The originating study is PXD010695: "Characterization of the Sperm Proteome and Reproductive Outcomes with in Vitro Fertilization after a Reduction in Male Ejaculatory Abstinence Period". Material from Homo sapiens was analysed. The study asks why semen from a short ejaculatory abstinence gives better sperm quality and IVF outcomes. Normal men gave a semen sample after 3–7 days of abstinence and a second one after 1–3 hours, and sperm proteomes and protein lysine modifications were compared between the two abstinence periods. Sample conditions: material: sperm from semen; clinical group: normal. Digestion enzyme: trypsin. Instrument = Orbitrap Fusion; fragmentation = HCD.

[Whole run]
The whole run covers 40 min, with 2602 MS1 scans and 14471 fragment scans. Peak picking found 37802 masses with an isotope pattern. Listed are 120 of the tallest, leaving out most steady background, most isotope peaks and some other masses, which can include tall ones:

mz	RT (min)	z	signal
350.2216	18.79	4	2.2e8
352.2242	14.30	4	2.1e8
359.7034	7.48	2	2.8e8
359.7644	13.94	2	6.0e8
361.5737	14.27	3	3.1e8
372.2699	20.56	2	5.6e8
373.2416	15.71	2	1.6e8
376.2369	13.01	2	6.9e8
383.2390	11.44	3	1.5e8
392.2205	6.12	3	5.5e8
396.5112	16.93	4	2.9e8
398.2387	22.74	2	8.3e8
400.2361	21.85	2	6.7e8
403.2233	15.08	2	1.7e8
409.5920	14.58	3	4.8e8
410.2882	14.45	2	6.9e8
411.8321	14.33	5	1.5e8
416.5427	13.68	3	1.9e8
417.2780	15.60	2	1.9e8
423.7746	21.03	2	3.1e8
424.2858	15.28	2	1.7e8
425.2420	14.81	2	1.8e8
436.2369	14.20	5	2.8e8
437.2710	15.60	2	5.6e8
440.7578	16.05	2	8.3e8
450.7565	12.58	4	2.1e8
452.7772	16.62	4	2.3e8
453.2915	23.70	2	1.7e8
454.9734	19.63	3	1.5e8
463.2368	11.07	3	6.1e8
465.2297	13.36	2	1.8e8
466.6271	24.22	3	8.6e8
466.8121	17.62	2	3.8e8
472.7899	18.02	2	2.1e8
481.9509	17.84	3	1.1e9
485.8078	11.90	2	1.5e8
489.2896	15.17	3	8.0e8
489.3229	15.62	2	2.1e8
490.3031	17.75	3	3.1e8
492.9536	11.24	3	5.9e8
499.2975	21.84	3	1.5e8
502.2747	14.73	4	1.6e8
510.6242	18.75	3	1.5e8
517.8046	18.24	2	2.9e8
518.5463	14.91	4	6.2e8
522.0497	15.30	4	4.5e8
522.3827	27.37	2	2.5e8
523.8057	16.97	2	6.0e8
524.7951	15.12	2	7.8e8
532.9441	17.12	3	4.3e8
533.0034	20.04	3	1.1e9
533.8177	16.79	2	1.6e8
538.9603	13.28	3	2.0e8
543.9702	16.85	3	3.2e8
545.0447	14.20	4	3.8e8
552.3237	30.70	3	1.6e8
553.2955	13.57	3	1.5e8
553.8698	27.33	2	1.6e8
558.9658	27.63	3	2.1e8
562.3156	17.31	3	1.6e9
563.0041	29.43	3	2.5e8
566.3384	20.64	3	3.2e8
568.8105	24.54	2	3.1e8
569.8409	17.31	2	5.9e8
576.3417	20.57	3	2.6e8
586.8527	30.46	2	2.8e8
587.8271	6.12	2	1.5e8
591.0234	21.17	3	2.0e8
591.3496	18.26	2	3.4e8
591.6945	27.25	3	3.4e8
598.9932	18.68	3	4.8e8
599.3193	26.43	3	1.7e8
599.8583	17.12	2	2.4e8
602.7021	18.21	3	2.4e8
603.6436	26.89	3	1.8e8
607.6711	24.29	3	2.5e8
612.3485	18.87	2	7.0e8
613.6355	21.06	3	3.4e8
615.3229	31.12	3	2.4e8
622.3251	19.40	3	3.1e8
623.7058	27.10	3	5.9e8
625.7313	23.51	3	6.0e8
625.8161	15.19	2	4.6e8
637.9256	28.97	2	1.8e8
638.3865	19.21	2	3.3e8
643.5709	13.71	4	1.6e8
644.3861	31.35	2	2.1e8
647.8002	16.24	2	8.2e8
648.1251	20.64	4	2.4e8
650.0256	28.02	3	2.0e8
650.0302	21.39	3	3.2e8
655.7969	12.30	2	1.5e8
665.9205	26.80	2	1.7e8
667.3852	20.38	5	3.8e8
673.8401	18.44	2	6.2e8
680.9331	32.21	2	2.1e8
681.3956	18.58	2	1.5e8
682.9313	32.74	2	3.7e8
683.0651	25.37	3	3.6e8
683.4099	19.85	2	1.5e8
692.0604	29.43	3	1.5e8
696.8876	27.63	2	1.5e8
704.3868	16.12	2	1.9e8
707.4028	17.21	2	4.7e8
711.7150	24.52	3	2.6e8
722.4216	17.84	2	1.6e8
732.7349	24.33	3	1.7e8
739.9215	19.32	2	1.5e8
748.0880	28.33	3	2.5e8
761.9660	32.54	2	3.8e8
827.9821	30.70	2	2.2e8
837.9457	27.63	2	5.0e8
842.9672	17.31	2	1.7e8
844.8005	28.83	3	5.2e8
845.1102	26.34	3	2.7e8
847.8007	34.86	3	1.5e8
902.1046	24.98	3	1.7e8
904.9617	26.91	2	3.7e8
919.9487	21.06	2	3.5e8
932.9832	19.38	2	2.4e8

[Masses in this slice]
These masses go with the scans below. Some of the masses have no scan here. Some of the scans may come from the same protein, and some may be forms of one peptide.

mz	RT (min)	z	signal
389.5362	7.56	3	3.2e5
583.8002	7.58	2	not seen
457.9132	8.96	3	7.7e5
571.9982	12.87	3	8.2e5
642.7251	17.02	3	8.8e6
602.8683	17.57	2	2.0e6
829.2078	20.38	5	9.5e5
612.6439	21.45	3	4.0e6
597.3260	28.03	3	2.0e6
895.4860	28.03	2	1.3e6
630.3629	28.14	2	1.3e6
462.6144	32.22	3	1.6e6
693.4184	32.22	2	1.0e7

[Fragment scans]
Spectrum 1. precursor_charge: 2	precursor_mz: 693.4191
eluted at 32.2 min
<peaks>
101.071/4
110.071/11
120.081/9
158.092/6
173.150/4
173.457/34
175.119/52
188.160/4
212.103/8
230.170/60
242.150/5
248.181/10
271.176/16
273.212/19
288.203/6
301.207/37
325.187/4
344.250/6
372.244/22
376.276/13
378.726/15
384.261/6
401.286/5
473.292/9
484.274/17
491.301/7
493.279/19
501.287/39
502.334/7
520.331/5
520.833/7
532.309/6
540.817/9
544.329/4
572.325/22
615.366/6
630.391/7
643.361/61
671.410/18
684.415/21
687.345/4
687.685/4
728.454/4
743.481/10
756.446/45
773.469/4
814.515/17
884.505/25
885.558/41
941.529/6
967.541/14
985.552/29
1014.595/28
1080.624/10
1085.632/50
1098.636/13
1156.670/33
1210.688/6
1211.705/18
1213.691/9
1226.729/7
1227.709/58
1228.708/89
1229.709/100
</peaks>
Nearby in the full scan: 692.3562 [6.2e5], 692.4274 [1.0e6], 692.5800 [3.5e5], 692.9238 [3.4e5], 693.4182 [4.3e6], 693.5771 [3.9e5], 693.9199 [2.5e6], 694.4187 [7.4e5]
Identified fragments:
175.119: y1
288.203: y2
401.286: y3
502.334: y4
630.391: y5
743.481: y6
814.515: y7
885.558: y8
1014.595: y9
1085.632: y10
301.207: b1
372.244: b2
501.287: b3
572.325: b4
643.361: b5
756.446: b6
884.505: b7
985.552: b8
1098.636: b9
158.092: y1-NH3
271.176: y2-NH3
384.261: y3-NH3
967.541: b8-H2O
1080.624: b9-H2O
273.212: a1
344.250: a2
473.292: a3
544.329: a4
615.366: a5
728.454: a6
684.415: parent-H2O²⁺
242.150: int. LQ
101.071: immonium Q
230.170: cleaved tag
Proposed peptides: {"(+229.16)-AAEAALQTLLR": 0.99}
From: Maestro heat-like repeat-containing protein family member 2B (MROH2B, Q7Z745)

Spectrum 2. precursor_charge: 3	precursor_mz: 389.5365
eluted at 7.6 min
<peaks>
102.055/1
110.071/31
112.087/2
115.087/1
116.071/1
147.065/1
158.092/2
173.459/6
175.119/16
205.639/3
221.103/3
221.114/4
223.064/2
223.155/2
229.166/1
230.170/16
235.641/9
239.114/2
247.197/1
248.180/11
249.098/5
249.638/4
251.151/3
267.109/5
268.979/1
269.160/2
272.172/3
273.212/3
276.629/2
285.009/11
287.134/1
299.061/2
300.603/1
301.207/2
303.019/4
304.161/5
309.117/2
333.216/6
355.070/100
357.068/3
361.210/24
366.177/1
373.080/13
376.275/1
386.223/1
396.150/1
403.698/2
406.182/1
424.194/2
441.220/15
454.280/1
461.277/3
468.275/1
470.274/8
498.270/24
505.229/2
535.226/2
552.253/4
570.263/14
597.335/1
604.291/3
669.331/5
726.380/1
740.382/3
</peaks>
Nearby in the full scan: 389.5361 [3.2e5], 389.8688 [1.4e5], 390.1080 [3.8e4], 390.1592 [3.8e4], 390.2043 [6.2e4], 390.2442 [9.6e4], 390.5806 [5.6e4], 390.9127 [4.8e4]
Identified fragments:
175.119: y1
304.161: y2
441.220: y3
221.114: y3²⁺
570.263: y4
669.331: y5
403.698: y6²⁺
361.210: b1
498.270: b2
249.638: b2²⁺
597.335: b3
726.380: b4
158.092: y1-NH3
287.134: y2-NH3
424.194: y3-NH3
552.253: y4-H2O
276.629: y4-H2O²⁺
333.216: a1
470.274: a2
239.114: int. EH-CO
249.098: int. EH-H2O
267.109: int. EH
366.177: int. HVE
396.150: int. EHE
102.055: immonium E
110.071: immonium H
112.087: immonium R-NH3
230.170: cleaved tag
Proposed peptides: {"(+229.16)-MHVEHER": 0.99}
From: Scaffold attachment factor B1 (SAFB, Q15424)

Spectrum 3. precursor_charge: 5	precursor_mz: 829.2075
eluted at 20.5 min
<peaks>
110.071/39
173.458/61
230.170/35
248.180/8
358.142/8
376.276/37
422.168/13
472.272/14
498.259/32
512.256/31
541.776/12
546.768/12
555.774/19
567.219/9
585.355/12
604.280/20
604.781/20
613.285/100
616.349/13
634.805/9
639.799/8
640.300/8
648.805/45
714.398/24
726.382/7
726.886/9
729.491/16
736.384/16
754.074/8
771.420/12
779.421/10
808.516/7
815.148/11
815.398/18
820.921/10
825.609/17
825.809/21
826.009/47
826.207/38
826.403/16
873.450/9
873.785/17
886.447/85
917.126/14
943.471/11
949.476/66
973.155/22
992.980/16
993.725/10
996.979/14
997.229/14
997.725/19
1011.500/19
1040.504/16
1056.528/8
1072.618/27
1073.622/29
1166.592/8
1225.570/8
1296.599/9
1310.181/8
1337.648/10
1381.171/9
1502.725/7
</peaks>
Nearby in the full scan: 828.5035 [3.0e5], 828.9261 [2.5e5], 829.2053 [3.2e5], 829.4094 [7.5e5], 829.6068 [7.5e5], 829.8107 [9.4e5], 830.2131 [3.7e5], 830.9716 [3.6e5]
Identified fragments:
376.276: y1
736.384: y4
726.382: y8²⁺
873.450: y16³⁺
917.126: y17³⁺
949.476: y18³⁺
973.155: y19³⁺
1011.500: y20³⁺
1040.504: y21³⁺
472.272: b2
585.355: b3
714.398: b4
771.420: b5
886.447: b6
512.256: b7²⁺
555.774: b8²⁺
1225.570: b9
613.285: b9²⁺
1296.599: b10
648.805: b10²⁺
546.768: b8-H2O²⁺
604.280: b9-H2O²⁺
639.799: b10-H2O²⁺
825.609: parent-H2O⁵⁺
825.809: parent-NH3⁵⁺
358.142: int. PME
110.071: immonium H
230.170: cleaved tag
604.781: b9-H2O²⁺ isotope
640.300: b10-H2O²⁺ isotope
726.886: y8²⁺ isotope
826.009: parent-NH3⁵⁺ isotope
826.207: parent-NH3⁵⁺ 2nd isotope
826.403: parent-NH3⁵⁺ 3rd isotope
873.785: y16³⁺ isotope
Proposed peptides: {"(+229.16)-QNLEGDHSDAPMETETSFK(+229.16)N(+0.98)ENK(+229.16)DNMDK(+229.16)": 0.65, "(+229.16)-QNLEGDHSDAPMETETSFK(+229.16)NEN(+0.98)K(+229.16)DNMDK(+229.16)": 0.15, "(+229.16)-QNLEGDHSDAPMETETSFK(+229.16)NENK(+229.16)DNMDK(+229.16) selected as M+1": 0.10}
From: Heat shock 70 kDa protein 4L (HSPA4L, O95757)

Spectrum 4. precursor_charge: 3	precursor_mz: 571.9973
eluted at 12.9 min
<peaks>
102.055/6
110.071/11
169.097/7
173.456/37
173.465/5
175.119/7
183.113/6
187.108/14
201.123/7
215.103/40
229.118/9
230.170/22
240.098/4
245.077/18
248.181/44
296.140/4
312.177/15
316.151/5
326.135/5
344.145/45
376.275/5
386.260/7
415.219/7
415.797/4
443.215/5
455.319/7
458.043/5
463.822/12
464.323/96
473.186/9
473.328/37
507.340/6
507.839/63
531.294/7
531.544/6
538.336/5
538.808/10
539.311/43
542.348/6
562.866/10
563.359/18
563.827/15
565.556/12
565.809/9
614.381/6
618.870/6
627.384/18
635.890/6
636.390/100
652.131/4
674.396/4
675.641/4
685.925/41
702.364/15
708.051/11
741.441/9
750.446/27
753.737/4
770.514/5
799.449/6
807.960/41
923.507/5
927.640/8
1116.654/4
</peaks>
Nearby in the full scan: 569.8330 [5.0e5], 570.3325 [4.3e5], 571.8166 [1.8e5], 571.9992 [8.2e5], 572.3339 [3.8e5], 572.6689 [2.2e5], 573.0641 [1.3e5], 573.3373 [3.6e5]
Identified fragments:
376.275: y1
473.328: y2
415.797: y3²⁺
927.640: y4
464.323: y4²⁺
507.839: y5²⁺
636.390: y7²⁺
685.925: y8²⁺
750.446: y9²⁺
807.960: y10²⁺
215.103: b2
344.145: b3
443.215: b4
455.319: y2-H2O
562.866: y6-H2O²⁺
563.359: y6-NH3²⁺
627.384: y7-H2O²⁺
741.441: y9-H2O²⁺
799.449: y10-NH3²⁺
326.135: b3-H2O
187.108: a2
316.151: a3
415.219: a4
201.123: int. EV-CO
229.118: int. EV
245.077: int. DE
473.186: int. DEVE
542.348: int. SPK(+229.16)
102.055: immonium E
230.170: cleaved tag
Proposed peptides: {"VDEVEQSPK(+229.16)PK(+229.16)": 0.99}
From: Nuclear pore complex-interacting protein family member B15 (NPIPB15, A6NHN6) (or a close relative)

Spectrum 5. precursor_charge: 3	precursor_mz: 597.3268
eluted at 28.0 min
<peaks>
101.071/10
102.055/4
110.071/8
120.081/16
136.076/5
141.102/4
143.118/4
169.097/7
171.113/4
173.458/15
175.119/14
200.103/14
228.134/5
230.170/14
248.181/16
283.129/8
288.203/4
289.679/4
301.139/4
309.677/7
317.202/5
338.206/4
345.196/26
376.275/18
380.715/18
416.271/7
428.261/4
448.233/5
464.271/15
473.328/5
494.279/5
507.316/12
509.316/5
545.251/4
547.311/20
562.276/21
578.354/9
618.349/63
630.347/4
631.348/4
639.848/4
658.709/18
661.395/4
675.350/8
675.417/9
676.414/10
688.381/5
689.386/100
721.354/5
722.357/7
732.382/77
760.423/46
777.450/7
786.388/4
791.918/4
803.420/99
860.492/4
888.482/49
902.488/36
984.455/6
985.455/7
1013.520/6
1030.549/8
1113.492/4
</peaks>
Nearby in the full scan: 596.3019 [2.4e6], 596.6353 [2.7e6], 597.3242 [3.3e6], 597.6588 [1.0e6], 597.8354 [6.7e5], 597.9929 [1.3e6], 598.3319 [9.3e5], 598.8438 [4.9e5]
Identified fragments:
175.119: y1
288.203: y2
448.233: y3
562.276: y4
732.382: y6
803.420: y7
902.488: y8
1030.549: y9
317.202: b1
416.271: b2
547.311: b3
618.349: b4
689.386: b5
760.423: b6
888.482: b7
545.251: y4-NH3
786.388: y7-NH3
1013.520: y9-NH3
661.395: a5
860.492: a7
143.118: int. VA-CO
171.113: int. VA
200.103: int. AQ
228.134: int. QV
101.071: immonium Q
230.170: cleaved tag
Proposed peptides: {"(+229.16)-SVMAAAQVAGLNC(+57.02)LR": 0.99}
From: Heat shock 70 kDa protein 4L (HSPA4L, O95757)

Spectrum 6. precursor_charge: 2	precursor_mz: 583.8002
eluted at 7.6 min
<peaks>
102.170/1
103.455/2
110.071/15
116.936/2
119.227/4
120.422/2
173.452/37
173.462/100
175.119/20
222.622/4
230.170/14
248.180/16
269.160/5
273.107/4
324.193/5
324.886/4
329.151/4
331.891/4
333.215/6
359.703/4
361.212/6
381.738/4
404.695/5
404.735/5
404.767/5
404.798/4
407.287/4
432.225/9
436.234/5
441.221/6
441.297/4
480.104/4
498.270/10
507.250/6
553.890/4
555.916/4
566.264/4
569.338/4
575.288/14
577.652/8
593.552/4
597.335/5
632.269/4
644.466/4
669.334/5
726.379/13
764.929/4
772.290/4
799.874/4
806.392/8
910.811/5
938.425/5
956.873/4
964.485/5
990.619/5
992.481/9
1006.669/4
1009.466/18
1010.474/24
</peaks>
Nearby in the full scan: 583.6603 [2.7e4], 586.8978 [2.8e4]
Same neutral mass as scan 2, in a different charge state and at about the same time. Shared peaks include scan 2's b1, b2, b3, b4, y1, y3 and y5.
Identified fragments:
175.119: y1
441.221: y3
669.334: y5
806.392: y6
361.212: b1
498.270: b2
597.335: b3
726.379: b4
432.225: b5²⁺
992.481: b6
333.215: a1
569.338: a3
964.485: a6
575.288: parent-NH3²⁺
110.071: immonium H
230.170: cleaved tag
Proposed peptides: {"(+229.16)-MHVEHER": 0.98}
From: Scaffold attachment factor B1 (SAFB, Q15424)

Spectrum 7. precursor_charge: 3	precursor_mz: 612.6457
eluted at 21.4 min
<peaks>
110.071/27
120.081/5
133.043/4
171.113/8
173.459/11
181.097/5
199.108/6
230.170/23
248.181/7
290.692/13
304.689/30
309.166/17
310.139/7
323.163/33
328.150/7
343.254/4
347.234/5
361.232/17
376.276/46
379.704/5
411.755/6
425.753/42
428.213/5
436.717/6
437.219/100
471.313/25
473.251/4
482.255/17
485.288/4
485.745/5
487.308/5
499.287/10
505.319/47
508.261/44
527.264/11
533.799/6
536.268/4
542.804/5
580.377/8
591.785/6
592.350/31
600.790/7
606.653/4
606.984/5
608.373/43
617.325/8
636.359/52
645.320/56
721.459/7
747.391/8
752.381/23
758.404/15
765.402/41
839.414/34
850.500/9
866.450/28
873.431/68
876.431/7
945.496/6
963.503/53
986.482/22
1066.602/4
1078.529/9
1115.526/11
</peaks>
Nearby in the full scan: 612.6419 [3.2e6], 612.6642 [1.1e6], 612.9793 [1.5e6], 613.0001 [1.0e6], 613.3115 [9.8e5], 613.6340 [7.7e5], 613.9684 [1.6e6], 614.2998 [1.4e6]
Identified fragments:
376.276: y1
505.319: y2
636.359: y3
765.402: y4
866.450: y5
963.503: y6
482.255: y6²⁺
1078.529: y7
508.261: b2
645.320: b3
323.163: b3²⁺
758.404: b4
379.704: b4²⁺
873.431: b5
437.219: b5²⁺
485.745: b6²⁺
536.268: b7²⁺
600.790: b8²⁺
487.308: y2-H2O
747.391: y4-H2O
945.496: y6-H2O
473.251: y6-H2O²⁺
428.213: b5-H2O²⁺
527.264: b7-H2O²⁺
591.785: b8-H2O²⁺
617.325: a3
171.113: int. PT-CO
181.097: int. PT-H2O
199.108: int. PT
310.139: int. PTE-H2O
328.150: int. PTE
110.071: immonium H
230.170: cleaved tag
Proposed peptides: {"(+229.16)-YDHLDPTEMEK(+229.16)": 0.99}
From: Heat shock 70 kDa protein 4L (HSPA4L, O95757)

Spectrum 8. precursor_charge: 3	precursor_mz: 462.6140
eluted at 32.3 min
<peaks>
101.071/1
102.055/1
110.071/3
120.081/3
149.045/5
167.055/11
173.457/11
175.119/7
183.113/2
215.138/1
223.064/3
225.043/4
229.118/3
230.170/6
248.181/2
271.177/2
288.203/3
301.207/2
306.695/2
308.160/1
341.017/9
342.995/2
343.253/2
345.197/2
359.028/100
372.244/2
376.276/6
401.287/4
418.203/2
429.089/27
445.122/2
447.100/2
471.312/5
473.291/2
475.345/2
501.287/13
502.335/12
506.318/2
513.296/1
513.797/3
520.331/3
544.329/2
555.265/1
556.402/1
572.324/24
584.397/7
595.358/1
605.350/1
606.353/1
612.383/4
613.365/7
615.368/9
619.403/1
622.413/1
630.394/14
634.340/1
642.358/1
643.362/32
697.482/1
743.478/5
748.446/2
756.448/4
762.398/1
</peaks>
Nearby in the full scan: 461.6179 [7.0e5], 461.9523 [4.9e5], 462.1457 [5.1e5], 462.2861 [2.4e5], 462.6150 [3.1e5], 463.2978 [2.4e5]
The same neutral mass as scan 1, at another charge and at about the same time. Recurring here: scan 1's b5, b6, y1, y2, y3, y4, y5 and y6.
Identified fragments:
175.119: y1
288.203: y2
401.287: y3
502.335: y4
630.394: y5
743.478: y6
301.207: b1
372.244: b2
501.287: b3
572.324: b4
643.362: b5
756.448: b6
271.177: y2-NH3
612.383: y5-H2O
613.365: y5-NH3
306.695: y5-H2O²⁺
473.291: a3
544.329: a4
615.368: a5
101.071: immonium Q
102.055: immonium E
230.170: cleaved tag
Proposed peptides: {"(+229.16)-AAEAALQTLLR": 0.99}
From: Maestro heat-like repeat-containing protein family member 2B (MROH2B, Q7Z745)

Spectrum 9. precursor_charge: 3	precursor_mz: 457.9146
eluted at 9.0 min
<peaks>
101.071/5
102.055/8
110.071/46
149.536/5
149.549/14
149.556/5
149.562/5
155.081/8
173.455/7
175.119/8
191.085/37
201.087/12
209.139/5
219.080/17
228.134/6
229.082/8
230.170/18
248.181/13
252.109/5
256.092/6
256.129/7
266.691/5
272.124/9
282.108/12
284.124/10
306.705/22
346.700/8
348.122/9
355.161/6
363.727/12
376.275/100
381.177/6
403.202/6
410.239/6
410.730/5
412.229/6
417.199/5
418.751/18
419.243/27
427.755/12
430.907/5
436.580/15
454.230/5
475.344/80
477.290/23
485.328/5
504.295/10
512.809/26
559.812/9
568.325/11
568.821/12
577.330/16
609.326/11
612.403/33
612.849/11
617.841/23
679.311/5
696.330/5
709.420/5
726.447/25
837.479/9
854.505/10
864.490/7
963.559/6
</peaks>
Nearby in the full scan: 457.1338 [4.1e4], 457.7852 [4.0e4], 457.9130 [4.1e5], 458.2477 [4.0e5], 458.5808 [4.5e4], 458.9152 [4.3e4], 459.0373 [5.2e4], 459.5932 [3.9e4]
Identified fragments:
376.275: y1
475.344: y2
612.403: y3
306.705: y3²⁺
726.447: y4
363.727: y4²⁺
854.505: y5
427.755: y5²⁺
477.290: y6²⁺
512.809: y7²⁺
577.330: y8²⁺
612.849: y9²⁺
219.080: b2
348.122: b3
709.420: y4-NH3
837.479: y5-NH3
419.243: y5-NH3²⁺
504.295: y7-NH3²⁺
568.325: y8-H2O²⁺
568.821: y8-NH3²⁺
155.081: b2-CH4SO
284.124: b3-CH4SO
355.161: b4-CH4SO
454.230: b5-CH4SO
696.330: b7-CH4SO
191.085: a2
436.580: parent-CH4SO³⁺
201.087: int. AE
228.134: int. VQ
252.109: int. NH
272.124: int. AEA
101.071: immonium Q
102.055: immonium E
110.071: immonium H
230.170: cleaved tag
Proposed peptides: {"M(+15.99)AEAVQNHVK(+229.16)": 0.99}
From: Thioredoxin reductase 2, mitochondrial (TXNRD2, Q9NNW7)

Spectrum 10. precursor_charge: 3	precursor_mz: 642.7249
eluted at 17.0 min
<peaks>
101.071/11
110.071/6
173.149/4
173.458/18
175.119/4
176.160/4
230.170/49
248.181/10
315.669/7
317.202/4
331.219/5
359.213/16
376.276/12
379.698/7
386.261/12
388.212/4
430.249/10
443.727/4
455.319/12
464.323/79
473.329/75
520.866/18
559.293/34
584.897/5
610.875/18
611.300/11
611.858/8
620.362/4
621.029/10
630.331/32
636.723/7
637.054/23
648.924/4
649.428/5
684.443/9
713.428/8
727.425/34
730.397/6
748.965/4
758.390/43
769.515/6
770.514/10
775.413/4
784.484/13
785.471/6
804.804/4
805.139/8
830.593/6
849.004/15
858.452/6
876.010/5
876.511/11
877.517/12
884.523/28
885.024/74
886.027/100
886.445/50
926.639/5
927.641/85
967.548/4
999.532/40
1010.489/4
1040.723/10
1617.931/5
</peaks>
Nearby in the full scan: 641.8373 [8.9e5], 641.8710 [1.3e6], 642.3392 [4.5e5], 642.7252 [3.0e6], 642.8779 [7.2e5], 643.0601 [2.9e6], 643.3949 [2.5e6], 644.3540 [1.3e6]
Identified fragments:
376.276: y1
473.329: y2
830.593: y3
927.641: y4
464.323: y4²⁺
1040.723: y5
520.866: y5²⁺
584.897: y6²⁺
648.924: y7²⁺
684.443: y8²⁺
748.965: y9²⁺
784.484: y10²⁺
359.213: b1
430.249: b2
559.293: b3
630.331: b4
758.390: b5
886.445: b6
999.532: b7
727.425: b9²⁺
455.319: y2-H2O
331.219: a1
730.397: a5
858.452: a6
636.723: parent-H2O³⁺
637.054: parent-NH3³⁺
101.071: immonium Q
230.170: cleaved tag
649.428: y7²⁺ isotope
Proposed peptides: {"(+229.16)-EAEAQQLPK(+229.16)PK(+229.16)": 0.99}
From: Nuclear pore complex-interacting protein family member B15 (NPIPB15, A6NHN6) (or a close relative)

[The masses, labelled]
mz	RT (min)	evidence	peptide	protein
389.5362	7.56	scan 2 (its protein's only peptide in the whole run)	(+229.16)-MHVEHER	SAFB (rests on one peptide)
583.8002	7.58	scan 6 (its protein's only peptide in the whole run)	(+229.16)-MHVEHER	SAFB (rests on one peptide)
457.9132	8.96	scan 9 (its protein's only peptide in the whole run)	M(+15.99)AEAVQNHVK(+229.16)	TXNRD2 (rests on one peptide)
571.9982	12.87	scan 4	VDEVEQSPK(+229.16)PK(+229.16)	NPIPB15 (or a close relative)
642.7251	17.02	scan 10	(+229.16)-EAEAQQLPK(+229.16)PK(+229.16)	NPIPB15 (or a close relative)
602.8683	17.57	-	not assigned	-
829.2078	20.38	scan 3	(+229.16)-QNLEGDHSDAPMETETSFK(+229.16)N(+0.98)ENK(+229.16)DNMDK(+229.16) (modification uncertain)	HSPA4L
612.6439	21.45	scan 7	(+229.16)-YDHLDPTEMEK(+229.16)	HSPA4L
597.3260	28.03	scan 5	(+229.16)-SVMAAAQVAGLNC(+57.02)LR	HSPA4L
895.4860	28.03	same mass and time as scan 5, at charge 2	(+229.16)-SVMAAAQVAGLNC(+57.02)LR	HSPA4L
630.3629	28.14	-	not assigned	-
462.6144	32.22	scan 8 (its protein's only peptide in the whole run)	(+229.16)-AAEAALQTLLR	MROH2B (rests on one peptide)
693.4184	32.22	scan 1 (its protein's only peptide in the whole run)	(+229.16)-AAEAALQTLLR	MROH2B (rests on one peptide)

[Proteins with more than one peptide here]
- Scans 3, 5 and 7: 3 peptides of Heat shock 70 kDa protein 4L (HSPA4L, O95757). These scans cover residues 155-169, 501-528 and 726-736 of its 839 residues.
- Scans 4 and 10: 2 peptides of Nuclear pore complex-interacting protein family member B15 (NPIPB15, A6NHN6). These scans cover residues 363-373 and 391-401 of its 443 residues. Each could also come from a close relative.